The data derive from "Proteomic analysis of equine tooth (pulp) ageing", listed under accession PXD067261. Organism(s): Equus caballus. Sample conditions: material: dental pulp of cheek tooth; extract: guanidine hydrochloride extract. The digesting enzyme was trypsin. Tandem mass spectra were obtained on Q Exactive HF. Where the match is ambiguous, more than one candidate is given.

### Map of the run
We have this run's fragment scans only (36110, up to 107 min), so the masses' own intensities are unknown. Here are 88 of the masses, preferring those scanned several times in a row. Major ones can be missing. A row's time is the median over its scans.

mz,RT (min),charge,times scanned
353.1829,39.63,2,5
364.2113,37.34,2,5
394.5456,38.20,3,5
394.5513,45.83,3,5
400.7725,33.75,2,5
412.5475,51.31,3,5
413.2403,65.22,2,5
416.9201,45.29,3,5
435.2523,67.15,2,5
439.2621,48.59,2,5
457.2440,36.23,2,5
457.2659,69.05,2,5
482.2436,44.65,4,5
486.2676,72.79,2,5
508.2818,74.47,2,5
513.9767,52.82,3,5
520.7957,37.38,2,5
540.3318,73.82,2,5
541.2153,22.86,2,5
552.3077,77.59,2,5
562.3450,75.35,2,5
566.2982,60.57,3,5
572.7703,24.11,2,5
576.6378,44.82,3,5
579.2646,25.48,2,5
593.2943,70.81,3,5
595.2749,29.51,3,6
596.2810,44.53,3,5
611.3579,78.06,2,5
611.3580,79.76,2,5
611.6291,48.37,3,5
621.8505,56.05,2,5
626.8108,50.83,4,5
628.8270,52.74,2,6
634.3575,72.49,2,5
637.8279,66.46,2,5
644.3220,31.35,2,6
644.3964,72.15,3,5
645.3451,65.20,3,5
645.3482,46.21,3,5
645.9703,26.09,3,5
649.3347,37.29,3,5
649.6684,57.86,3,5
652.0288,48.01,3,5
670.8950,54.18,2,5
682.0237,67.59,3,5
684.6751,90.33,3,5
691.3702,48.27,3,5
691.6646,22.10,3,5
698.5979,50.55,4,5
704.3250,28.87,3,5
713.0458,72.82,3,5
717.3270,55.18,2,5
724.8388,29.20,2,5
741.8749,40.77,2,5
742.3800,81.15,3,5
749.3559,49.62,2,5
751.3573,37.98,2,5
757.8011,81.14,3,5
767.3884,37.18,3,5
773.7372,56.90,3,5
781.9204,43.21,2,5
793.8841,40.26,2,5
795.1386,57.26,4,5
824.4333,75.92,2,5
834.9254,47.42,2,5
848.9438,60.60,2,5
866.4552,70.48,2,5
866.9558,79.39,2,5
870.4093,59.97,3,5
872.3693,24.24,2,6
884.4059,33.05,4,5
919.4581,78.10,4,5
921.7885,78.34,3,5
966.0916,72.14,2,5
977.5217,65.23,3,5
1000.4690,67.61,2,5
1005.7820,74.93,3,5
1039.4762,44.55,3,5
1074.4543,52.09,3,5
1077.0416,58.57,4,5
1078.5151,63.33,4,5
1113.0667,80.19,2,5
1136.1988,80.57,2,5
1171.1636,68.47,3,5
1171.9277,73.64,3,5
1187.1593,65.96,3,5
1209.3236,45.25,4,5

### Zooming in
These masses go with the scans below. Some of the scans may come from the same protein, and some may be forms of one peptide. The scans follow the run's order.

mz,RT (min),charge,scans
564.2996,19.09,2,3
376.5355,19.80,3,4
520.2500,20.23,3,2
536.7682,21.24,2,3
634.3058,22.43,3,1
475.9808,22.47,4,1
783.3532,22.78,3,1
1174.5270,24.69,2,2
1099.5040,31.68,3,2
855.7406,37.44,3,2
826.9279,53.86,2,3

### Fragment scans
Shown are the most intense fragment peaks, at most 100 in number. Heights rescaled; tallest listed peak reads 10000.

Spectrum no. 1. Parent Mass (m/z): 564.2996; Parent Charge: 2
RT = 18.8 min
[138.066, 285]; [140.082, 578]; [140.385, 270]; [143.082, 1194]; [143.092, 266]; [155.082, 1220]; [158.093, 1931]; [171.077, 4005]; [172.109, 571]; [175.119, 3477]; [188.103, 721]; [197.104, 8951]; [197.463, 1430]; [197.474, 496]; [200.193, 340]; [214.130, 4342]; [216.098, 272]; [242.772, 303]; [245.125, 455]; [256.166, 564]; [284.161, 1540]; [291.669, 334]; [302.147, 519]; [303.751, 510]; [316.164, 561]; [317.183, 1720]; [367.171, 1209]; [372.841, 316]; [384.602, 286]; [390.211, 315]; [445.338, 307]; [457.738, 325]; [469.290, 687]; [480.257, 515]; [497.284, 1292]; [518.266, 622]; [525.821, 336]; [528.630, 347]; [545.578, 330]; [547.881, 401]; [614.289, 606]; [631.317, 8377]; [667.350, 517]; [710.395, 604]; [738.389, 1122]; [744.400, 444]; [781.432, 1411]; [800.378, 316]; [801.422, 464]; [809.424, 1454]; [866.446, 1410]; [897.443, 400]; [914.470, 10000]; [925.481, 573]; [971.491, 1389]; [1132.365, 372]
Marked peaks:
y1 +R	175.119
y4 +AGS	390.211
y6 +GA	518.266
y7 +P(ox)	631.317
y7++	316.164
y8 +L	744.400
y9 +G	801.422
y10 +P(ox)	914.470
y10++	457.738
b2 +GR	214.130
b5 +P(ox)GL	497.284
b7 +P(ox)G	667.350
b8 +A	738.389
b9 +A	809.424
b10 +G	866.446
y1-NH3	158.093
y2-NH3	245.125
y3-NH3	302.147
y7-NH3	614.289
y10-NH3	897.443
b2-NH3	197.104
b4-NH3	367.171
b5-NH3	480.257
a5	469.290
a8	710.395
a9	781.432
int(AA)	143.082
int(P(ox)G)	171.077
int(AGS)	216.098
int(P(ox)GL)	284.161
Peptide: GRP(ox)GLP(ox)GAAGSR
Reliability: very likely, 90%
Alternative assignments: none
Protein: Collagen type III alpha 1 chain (COL3A1, A0A9L0T3T3)

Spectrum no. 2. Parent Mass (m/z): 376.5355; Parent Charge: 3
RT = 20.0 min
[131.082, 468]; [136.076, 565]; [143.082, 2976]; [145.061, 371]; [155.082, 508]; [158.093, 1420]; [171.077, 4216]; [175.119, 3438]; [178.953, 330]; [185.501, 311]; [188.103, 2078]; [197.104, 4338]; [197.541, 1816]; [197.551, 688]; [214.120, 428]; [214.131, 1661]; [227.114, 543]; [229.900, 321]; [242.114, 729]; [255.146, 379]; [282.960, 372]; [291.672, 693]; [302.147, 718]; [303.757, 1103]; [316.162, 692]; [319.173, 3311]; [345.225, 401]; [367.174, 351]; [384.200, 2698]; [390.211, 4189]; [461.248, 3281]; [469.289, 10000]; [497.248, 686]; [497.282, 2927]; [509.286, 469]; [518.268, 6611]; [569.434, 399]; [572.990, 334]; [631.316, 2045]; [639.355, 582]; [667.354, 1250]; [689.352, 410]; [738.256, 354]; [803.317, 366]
The same neutral mass as scan 1, in a different charge state. The peaks in common include that scan's b2, b5, b7, y1, y4, y6, y7 and y7++.
Marked peaks:
y1 +R	175.119
y3 +GS	319.173
y4 +A	390.211
y5 +A	461.248
y6 +G	518.268
y7 +P(ox)	631.316
y7++	316.162
b2 +GR	214.131
b4 +P(ox)G	384.200
b5 +L	497.282
b7 +P(ox)G	667.354
y1-NH3	158.093
y3-NH3	302.147
b2-NH3	197.104
b4-NH3	367.174
a5	469.289
a7	639.355
int(AA)	143.082
int(GS)	145.061
int(P(ox)G)	171.077
int(P(ox)GA)	242.114
Peptide: GRP(ox)GLP(ox)GAAGSR
Reliability: likely, 75%
Alternative assignments: none
Protein: Collagen type III alpha 1 chain (COL3A1, A0A9L0T3T3), if the peptide is right

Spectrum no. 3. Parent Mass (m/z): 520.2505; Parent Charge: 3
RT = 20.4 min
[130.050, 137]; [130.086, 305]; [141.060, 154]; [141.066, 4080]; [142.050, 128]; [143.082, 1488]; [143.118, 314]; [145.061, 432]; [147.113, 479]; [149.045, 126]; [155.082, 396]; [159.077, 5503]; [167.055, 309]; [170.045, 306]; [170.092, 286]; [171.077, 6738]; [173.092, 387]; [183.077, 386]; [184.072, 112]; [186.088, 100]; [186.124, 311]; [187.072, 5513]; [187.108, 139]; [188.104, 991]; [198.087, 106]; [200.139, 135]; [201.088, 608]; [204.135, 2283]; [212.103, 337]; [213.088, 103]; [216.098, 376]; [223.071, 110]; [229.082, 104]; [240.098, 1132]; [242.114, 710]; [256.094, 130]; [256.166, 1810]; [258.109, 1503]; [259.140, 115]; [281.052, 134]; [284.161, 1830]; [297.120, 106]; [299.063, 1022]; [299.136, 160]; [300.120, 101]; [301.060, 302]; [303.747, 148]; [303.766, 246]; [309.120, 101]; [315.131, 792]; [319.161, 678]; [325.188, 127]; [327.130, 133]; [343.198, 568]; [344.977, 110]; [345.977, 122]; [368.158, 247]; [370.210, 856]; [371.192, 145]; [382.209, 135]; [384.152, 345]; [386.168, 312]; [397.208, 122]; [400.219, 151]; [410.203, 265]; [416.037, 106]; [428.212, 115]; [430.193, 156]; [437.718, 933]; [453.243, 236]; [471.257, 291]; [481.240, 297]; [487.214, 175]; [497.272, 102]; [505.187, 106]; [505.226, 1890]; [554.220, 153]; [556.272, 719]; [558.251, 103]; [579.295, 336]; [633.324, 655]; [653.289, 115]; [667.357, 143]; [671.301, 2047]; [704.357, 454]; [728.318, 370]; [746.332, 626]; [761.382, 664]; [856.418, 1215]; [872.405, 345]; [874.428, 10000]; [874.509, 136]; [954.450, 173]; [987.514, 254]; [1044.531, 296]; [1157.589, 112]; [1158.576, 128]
Marked peaks:
y1 +K	147.113
y2 +G	204.135
y3 +D	319.161
y5 +GE	505.226
y6 +K	633.324
y7 +A	704.357
y8 +G	761.382
y9 +P(ox)	874.428
y9++	437.718
y10 +I	987.514
y11 +G	1044.531
y12 +P(ox)	1157.589
y12++	579.295
b2 +GE	187.072
b3 +A	258.109
b4 +G	315.131
b13++	556.272
y1-NH3	130.086
y2-H2O	186.124
y2-NH3	187.108
y4-H2O	430.193
y5-H2O	487.214
y9-H2O	856.418
b3-H2O	240.098
b4-H2O	297.120
b5-H2O	384.152
b7-H2O	554.220
a2	159.077
int(P(ox)G-CO)	143.082
int(GS)	145.061
int(P(ox)G)	171.077
int(EA-CO)	173.092
int(EA-H2O)	183.077
int(AGS-H2O)	198.087
int(AK)	200.139
int(EA)	201.088
int(AGS)	216.098
int(P(ox)GA)	242.114
int(P(ox)GI)	284.161
int(P(ox)GAK)	370.210
int(SP(ox)GI)	371.192
int(P(ox)GIP(ox))	397.208
Peptide: GEAGSP(ox)GIP(ox)GAKGEDGK
Reliability: very likely, 90%
Alternative assignments: none
Protein: Collagen type III alpha 1 chain (COL3A1, A0A9L0T3T3)

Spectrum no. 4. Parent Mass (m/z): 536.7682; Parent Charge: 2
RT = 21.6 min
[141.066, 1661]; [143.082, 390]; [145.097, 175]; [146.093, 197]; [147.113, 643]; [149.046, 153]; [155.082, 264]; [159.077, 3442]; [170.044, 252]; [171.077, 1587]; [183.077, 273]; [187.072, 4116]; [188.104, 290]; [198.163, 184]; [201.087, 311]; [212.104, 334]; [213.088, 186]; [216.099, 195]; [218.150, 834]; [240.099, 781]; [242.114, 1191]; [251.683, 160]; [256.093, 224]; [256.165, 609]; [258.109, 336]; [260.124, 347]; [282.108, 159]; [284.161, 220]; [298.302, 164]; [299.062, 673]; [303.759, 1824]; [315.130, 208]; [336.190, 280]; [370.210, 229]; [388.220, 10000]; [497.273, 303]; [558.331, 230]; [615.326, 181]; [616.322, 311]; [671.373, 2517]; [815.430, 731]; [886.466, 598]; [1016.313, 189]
Compared with scan 3, the neutral mass is about 486.21 Da lighter. Shared peaks include scan 3's b2, b3, b4 and y1. Shifted by that mass, divided by the ion's charge: scan 3's y7 to 218.150 (y2 here), y9 to 388.220 (y4 here), y11 to 558.331 (y6 here), y12 to 671.373 (y7 here), y12++ to 336.190 (y7++ here).
Marked peaks:
y1 +K	147.113
y2 +A	218.150
y4 +P(ox)G	388.220
y6 +GI	558.331
y7 +P(ox)	671.373
y7++	336.190
y9 +GS	815.430
y10 +A	886.466
b2 +GE	187.072
b3 +A	258.109
b4 +G	315.130
y4-H2O	370.210
b3-H2O	240.099
a2	159.077
int(P(ox)G-CO)	143.082
int(P(ox)G)	171.077
int(EA-H2O)	183.077
int(EA)	201.087
int(AGS)	216.099
int(P(ox)GA)	242.114
int(P(ox)GI)	284.161
Peptide: GEAGSP(ox)GIP(ox)GAK
Reliability: likely, 75%
Alternative assignments: none
Protein: Collagen type III alpha 1 chain (COL3A1, A0A9L0T3T3), if the peptide is right

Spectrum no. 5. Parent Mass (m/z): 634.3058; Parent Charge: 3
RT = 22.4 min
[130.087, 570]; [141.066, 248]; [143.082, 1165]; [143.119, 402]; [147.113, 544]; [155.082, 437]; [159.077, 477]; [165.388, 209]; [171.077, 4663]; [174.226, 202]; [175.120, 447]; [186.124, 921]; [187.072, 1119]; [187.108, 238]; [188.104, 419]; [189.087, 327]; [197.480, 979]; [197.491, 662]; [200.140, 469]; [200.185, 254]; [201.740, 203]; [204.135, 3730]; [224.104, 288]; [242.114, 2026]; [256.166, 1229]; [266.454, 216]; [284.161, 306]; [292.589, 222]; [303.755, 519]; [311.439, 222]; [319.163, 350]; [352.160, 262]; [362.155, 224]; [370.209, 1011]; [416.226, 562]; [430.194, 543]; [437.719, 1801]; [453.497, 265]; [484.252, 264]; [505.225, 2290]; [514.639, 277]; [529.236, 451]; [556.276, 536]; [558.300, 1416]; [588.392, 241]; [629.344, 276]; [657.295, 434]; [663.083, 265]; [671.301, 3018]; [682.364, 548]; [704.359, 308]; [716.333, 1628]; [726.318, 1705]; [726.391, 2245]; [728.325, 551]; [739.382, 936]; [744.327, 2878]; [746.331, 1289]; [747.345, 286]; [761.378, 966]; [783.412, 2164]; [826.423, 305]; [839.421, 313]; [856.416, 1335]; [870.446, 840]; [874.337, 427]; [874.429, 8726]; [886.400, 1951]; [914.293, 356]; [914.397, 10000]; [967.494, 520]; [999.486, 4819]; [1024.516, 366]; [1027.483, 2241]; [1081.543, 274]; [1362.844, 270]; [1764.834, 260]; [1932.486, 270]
Against scan 3, the neutral mass is about 342.17 Da heavier. The peaks in common include scan 3's y1, y2, y3, y5, y7, y8, y9 and y9++. Shifted by that mass: scan 3's b4 to 657.295 (b7 here).
Marked peaks:
y1 +K	147.113
y2 +G	204.135
y3 +D	319.163
y5 +GE	505.225
y7 +AK	704.359
y8 +G	761.378
y9 +P(ox)	874.429
y9++	437.719
b2 +GE	187.072
b5 +RGE	529.236
b7 +AG	657.295
b8 +S	744.327
b10 +P(ox)G	914.397
b11 +I	1027.483
y1-NH3	130.087
y2-H2O	186.124
y2-NH3	187.108
y4-H2O	430.194
y9-H2O	856.416
b8-H2O	726.318
a2	159.077
a8	716.333
a10	886.400
a11	999.486
int(P(ox)G-CO)	143.082
int(P(ox)G)	171.077
int(AK)	200.140
int(P(ox)GA)	242.114
int(P(ox)GI)	284.161
int(P(ox)GAK)	370.209
int(P(ox)GAKGE)	556.276
Peptide: GERGEAGSP(ox)GIP(ox)GAKGEDGK
Reliability: likely, 75%
Alternative assignments: none
Protein: Collagen type III alpha 1 chain (COL3A1, A0A9L0T3T3), if the peptide is right

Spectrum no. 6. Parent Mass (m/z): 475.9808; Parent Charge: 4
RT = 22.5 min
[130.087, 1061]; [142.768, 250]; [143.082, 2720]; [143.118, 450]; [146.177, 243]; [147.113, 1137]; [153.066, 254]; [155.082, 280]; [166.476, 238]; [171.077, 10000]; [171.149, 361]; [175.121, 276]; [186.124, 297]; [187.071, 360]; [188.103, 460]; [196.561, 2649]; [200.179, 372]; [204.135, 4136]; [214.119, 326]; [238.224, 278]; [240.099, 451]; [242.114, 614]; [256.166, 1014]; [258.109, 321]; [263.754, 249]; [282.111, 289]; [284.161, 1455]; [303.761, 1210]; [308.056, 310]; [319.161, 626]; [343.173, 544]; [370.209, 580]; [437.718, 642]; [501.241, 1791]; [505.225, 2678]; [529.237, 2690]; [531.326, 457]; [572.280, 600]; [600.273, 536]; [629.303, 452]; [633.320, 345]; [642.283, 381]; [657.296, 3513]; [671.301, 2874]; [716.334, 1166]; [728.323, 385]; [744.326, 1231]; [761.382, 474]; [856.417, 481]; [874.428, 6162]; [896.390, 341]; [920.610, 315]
Against scan 3, this peptide measures about 342.16 Da heavier. Recurring here: that scan's y1, y2, y3, y5, y6, y8, y9 and y9++. Shifted by that mass: that scan's b3 to 600.273 (b6 here), b4 to 657.296 (b7 here).
Marked peaks:
y1 +K	147.113
y2 +G	204.135
y3 +D	319.161
y5 +GE	505.225
y6 +K	633.320
y8 +GA	761.382
y9 +P(ox)	874.428
y9++	437.718
y16+++	501.241
y18+++ +RG	572.280
b2 +GE	187.071
b3 +R	343.173
b5 +GE	529.237
b6 +A	600.273
b7 +G	657.296
b8 +S	744.326
y1-NH3	130.087
y2-H2O	186.124
y9-H2O	856.417
b10-H2O	896.390
a7	629.303
a8	716.334
int(P(ox)G-CO)	143.082
int(P(ox)G)	171.077
int(GEA-H2O)	240.099
int(P(ox)GA)	242.114
int(GEA)	258.109
int(P(ox)GI)	284.161
int(P(ox)GAK)	370.209
Peptide: GERGEAGSP(ox)GIP(ox)GAKGEDGK
Reliability: likely, 70%
Alternative assignments: none
Protein: Collagen type III alpha 1 chain (COL3A1, A0A9L0T3T3), if the peptide is right

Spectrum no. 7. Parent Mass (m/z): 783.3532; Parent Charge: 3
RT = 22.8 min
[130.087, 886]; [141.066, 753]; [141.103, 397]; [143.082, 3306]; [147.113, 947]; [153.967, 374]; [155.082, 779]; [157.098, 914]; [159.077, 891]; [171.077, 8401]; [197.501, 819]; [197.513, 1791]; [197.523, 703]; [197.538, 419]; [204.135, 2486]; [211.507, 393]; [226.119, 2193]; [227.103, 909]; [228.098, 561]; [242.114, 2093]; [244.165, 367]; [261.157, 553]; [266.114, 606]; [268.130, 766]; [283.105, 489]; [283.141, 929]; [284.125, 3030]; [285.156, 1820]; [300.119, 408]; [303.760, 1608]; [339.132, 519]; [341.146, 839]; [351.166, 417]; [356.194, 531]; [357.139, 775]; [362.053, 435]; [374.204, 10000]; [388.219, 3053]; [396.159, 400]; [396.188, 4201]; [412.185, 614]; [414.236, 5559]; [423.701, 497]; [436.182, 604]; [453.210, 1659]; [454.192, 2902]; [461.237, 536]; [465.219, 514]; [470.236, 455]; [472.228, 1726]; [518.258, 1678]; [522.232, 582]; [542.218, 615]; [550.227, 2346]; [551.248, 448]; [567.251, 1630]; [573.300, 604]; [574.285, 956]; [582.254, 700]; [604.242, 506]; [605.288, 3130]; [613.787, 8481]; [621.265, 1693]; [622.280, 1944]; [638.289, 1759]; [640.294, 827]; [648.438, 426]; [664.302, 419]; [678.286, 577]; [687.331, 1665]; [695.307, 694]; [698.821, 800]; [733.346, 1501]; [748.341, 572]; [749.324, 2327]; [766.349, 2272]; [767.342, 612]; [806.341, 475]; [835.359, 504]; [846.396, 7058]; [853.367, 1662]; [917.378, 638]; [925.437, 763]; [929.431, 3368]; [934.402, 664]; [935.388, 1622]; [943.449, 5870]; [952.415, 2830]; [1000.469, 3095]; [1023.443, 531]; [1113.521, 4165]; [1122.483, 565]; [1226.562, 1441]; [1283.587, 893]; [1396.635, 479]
Marked peaks:
y1 +K	147.113
y2 +G	204.135
y3 +G	261.157
y4 +P(ox)	374.204
y5 +S	461.237
y6 +G	518.258
y7 +S	605.288
y9 +GA	733.346
y10 +P(ox)	846.396
y10++	423.701
y11 +P	943.449
y11++	472.228
y12 +G	1000.469
y13 +P(ox)	1113.521
y14 +P(ox)	1226.562
y14++	613.787
y15 +G	1283.587
y16 +P(ox)	1396.635
y16++	698.821
b3 +GEP(ox)	300.119
b4 +G	357.139
b5 +P	454.192
b6 +Q	582.254
b11	952.415
b13 +P(ox)G	1122.483
y1-NH3	130.087
y4-H2O	356.194
y11-H2O	925.437
b4-H2O	339.132
b5-H2O	436.182
b7-H2O	621.265
b9-H2O	806.341
b11-H2O	934.402
b11-NH3	935.388
a2	159.077
int(P(ox)G-CO)	143.082
int(GP)	155.082
int(P(ox)G)	171.077
int(PQ)	226.119
int(P(ox)P(ox))	227.103
int(P(ox)GG)	228.098
int(GAP(ox))	242.114
int(P(ox)GP)	268.130
int(GPQ)	283.141
int(P(ox)GP(ox))	284.125
int(GP(ox)P(ox)G)	341.146
int(P(ox)GPQ)	396.188
int(P(ox)GPQG)	453.210
int(P(ox)GP(ox)P(ox)GP)	551.248
int(P(ox)GPQGN)	567.251
Peptide: GEP(ox)GPQGNAGAP(ox)GP(ox)P(ox)GPP(ox)GASGSP(ox)GGK
Reliability: likely, 70%
Alternative assignments: none
Protein: Collagen type III alpha 1 chain (COL3A1, A0A9L0T3T3), if the peptide is right

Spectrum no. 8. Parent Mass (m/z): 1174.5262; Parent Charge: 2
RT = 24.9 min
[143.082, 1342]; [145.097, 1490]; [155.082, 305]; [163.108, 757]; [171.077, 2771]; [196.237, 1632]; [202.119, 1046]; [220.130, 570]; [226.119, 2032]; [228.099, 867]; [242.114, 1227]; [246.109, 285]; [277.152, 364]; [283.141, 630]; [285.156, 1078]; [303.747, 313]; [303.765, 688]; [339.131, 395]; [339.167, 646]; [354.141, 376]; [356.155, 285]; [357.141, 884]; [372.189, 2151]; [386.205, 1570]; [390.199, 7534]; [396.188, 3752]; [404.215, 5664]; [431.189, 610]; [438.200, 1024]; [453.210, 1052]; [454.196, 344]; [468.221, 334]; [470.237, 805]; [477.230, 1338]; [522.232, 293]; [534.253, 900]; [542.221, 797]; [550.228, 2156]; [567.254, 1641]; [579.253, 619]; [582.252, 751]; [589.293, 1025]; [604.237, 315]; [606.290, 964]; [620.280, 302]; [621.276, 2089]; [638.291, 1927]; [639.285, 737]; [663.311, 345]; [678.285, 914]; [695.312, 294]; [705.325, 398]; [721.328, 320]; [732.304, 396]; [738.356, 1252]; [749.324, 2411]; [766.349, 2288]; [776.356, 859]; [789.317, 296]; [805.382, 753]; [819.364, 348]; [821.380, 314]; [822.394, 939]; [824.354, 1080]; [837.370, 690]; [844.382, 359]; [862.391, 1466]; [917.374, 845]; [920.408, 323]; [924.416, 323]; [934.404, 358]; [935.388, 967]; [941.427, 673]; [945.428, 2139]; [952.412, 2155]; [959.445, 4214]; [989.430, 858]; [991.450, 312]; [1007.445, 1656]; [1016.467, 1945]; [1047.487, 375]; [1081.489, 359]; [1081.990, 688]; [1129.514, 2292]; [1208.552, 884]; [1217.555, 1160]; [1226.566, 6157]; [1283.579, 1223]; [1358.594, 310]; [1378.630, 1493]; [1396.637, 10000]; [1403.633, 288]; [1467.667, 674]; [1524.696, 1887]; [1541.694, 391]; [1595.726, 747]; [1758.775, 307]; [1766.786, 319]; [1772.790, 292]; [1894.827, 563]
Marked peaks: -
Peptide: not identified

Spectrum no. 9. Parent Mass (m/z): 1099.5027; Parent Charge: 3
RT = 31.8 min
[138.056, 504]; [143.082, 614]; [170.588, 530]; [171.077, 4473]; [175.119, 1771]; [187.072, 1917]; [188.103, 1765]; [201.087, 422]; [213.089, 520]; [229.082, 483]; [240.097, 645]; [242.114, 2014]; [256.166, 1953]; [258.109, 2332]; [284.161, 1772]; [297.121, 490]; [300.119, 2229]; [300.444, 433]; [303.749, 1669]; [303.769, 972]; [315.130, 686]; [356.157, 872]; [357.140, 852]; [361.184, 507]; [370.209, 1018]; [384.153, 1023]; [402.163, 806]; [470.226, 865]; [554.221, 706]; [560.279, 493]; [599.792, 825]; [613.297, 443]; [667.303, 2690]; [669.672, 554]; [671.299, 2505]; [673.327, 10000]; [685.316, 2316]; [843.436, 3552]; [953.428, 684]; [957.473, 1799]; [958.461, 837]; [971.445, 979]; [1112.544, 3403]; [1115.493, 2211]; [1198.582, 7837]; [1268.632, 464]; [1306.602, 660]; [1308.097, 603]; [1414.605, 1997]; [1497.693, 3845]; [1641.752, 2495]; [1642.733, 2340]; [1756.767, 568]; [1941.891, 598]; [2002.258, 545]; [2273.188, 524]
Marked peaks:
y1 +R	175.119
y3 +GE	361.184
y6 +GAA	560.279
y7 +P(ox)	673.327
y9 +GL	843.436
y10 +N	957.473
y13 +P(ox)GA	1198.582
y13++	599.792
y16 +P(ox)GE	1497.693
y18 +GS	1641.752
y19 +D	1756.767
y21 +GK	1941.891
y21++	971.445
y28++	1306.602
b2 +GE	187.072
b3 +A	258.109
b4 +G	315.130
b5 +S	402.163
b8 +P(ox)GI	685.316
b3-H2O	240.097
b4-H2O	297.121
b5-H2O	384.153
b7-H2O	554.221
b8-H2O	667.303
int(AA)	143.082
int(P(ox)G)	171.077
int(EA)	201.087
int(P(ox)GA)	242.114
int(P(ox)GI)	284.161
int(P(ox)GE)	300.119
int(P(ox)GAN)	356.157
int(GEP(ox)G)	357.140
int(P(ox)GAK)	370.209
Peptide: GEAGSP(ox)GIP(ox)GAKGEDGKDGSP(ox)GEP(ox)GANGLP(ox)GAAGER
Reliability: toss-up, 40%
Alternative assignments: none
Protein: Collagen type III alpha 1 chain (COL3A1, A0A9L0T3T3), if the peptide is right

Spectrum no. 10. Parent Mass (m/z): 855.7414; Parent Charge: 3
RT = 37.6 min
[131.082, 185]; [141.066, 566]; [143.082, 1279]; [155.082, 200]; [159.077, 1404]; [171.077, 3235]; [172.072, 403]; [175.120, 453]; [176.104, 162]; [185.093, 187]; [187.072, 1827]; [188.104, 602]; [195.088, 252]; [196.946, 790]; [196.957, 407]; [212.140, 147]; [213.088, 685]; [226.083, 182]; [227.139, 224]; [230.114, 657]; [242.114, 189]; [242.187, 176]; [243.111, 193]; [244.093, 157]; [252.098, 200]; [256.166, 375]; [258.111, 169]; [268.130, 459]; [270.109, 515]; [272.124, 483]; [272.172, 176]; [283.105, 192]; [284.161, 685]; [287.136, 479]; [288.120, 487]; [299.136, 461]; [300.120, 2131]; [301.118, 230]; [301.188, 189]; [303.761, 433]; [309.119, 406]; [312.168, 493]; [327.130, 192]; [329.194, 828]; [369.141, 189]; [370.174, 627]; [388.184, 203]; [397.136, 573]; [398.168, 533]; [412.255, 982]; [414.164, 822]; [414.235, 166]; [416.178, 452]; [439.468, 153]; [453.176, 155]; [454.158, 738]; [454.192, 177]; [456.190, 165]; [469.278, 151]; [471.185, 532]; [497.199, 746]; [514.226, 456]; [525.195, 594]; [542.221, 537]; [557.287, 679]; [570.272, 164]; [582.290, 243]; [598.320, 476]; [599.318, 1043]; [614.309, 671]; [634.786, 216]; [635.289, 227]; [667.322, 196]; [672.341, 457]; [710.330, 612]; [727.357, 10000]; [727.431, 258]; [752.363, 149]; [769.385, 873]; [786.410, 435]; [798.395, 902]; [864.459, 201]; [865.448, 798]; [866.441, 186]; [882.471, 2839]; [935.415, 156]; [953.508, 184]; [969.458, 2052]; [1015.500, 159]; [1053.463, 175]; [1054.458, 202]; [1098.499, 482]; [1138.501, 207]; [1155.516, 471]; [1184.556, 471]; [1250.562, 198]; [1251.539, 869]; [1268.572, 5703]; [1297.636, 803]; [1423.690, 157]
Marked peaks:
y1 +R	175.120
y2 +P	272.172
y3 +G	329.194
y5 +PM	557.287
y6 +G	614.309
y7 +P(ox)	727.357
y8 +A	798.395
y10 +NG	969.458
y11 +E	1098.499
y12 +G	1155.516
y13 +P(ox)	1268.572
y13++	634.786
b2 +GE	187.072
b3 +T	288.120
b5 +GA	416.178
b13	1184.556
b14 +L	1297.636
y3-NH3	312.168
y7-NH3	710.330
y12-NH3	1138.501
y13-H2O	1250.562
y13-NH3	1251.539
b3-H2O	270.109
b4-H2O	327.130
b5-H2O	398.168
b10-H2O	866.441
a2	159.077
a5	388.184
int(P(ox)G-CO)	143.082
int(GP)	155.082
int(P(ox)G)	171.077
int(NG)	172.072
int(AP(ox))	185.093
int(EN-H2O)	226.083
int(LP(ox))	227.139
int(TGA)	230.114
int(GAP(ox))	242.114
int(LK)	242.187
int(NGA)	243.111
int(EN)	244.093
int(P(ox)GP)	268.130
int(P(ox)GL)	284.161
int(GAP(ox)G)	299.136
int(P(ox)GE)	300.120
int(P(ox)GLK)	412.255
int(P(ox)GEN)	414.164
int(P(ox)GPMG)	456.190
int(P(ox)GLKG)	469.278
int(P(ox)GENG)	471.185
int(P(ox)GENGA)	542.221
int(P(ox)GLKGE)	598.320
y13++ iso1	635.289
Peptide: GETGAP(ox)GLKGENGLP(ox)GENGAP(ox)GPMGPR
Reliability: likely, 65%
Alternative assignments: none
Protein: Collagen type III alpha 1 chain (COL3A1, A0A9L0T3T3), if the peptide is right

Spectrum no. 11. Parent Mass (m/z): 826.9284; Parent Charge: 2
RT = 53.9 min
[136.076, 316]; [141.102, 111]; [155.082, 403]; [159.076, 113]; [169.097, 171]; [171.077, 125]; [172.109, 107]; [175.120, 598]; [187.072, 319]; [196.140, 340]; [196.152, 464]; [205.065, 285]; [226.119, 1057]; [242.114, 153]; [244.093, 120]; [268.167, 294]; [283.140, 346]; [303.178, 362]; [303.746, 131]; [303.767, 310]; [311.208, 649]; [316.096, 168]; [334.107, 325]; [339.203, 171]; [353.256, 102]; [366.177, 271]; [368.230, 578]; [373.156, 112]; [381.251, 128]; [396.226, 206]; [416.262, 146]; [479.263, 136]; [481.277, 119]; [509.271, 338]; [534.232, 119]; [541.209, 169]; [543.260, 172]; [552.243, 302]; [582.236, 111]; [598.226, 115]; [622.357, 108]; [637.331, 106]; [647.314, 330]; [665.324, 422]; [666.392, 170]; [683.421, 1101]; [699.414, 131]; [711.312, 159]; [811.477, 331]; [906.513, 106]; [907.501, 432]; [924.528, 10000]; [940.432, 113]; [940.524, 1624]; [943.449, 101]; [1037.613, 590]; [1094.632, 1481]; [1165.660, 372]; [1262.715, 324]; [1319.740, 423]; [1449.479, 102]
Marked peaks:
y1 +R	175.120
y3 +GA	303.178
y4 +I	416.262
y7 +PGL	683.421
y9 +GA	811.477
y10 +P(ox)	924.528
y11 +I	1037.613
y12 +G	1094.632
y13 +A	1165.660
y14 +P	1262.715
y15 +G	1319.740
b2 +GE	187.072
b3 +M(ox)	334.107
y7-NH3	666.392
y10-NH3	907.501
b3-H2O	316.096
b6-H2O	541.209
b7-CH4SO	552.243
b7-H2O	598.226
b8-CH4SO	665.324
b8-H2O	711.312
a2	159.076
int(PA-CO)	141.102
int(GP)	155.082
int(PA)	169.097
int(P(ox)G)	171.077
int(M(ox)G)	205.065
int(GPA)	226.119
int(P(ox)GA)	242.114
int(PGL)	268.167
int(GPAG)	283.140
int(PAGI)	339.203
int(M(ox)GPA)	373.156
int(PGLI)	381.251
int(PAGIP(ox)G)	509.271
Peptide: GEM(ox)GPAGIP(ox)GAPGLIGAR
Reliability: likely, 75%
Alternative assignments: none
Protein: Collagen type III alpha 1 chain (COL3A1, A0A9L0T3T3), if the peptide is right

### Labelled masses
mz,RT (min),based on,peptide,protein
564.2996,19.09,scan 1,GRP(ox)GLP(ox)GAAGSR,COL3A1
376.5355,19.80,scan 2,GRP(ox)GLP(ox)GAAGSR (uncertain),"COL3A1, if the peptide is right"
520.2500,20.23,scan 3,GEAGSP(ox)GIP(ox)GAKGEDGK,COL3A1
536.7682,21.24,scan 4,GEAGSP(ox)GIP(ox)GAK (uncertain),"COL3A1, if the peptide is right"
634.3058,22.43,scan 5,GERGEAGSP(ox)GIP(ox)GAKGEDGK (uncertain),"COL3A1, if the peptide is right"
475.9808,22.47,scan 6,GERGEAGSP(ox)GIP(ox)GAKGEDGK (uncertain),"COL3A1, if the peptide is right"
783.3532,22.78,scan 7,GEP(ox)GPQGNAGAP(ox)GP(ox)P(ox)GPP(ox)GASGSP(ox)GGK (uncertain),"COL3A1, if the peptide is right"
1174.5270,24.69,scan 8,not assigned,-
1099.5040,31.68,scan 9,GEAGSP(ox)GIP(ox)GAKGEDGKDGSP(ox)GEP(ox)GANGLP(ox)GAAGER (only a guess),"COL3A1, if the peptide is right"
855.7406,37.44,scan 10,GETGAP(ox)GLKGENGLP(ox)GENGAP(ox)GPMGPR (uncertain),"COL3A1, if the peptide is right"
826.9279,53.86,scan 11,GEM(ox)GPAGIP(ox)GAPGLIGAR (uncertain),"COL3A1, if the peptide is right"

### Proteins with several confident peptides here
- Scans 1 and 3: 2 peptides of Collagen type III alpha 1 chain (COL3A1, A0A9L0T3T3). These scans cover residues 306-317 and 447-463 of its 1463 residues. Scans 2, 4, 5, 6, 7, 9, 10 and 11 may belong here too.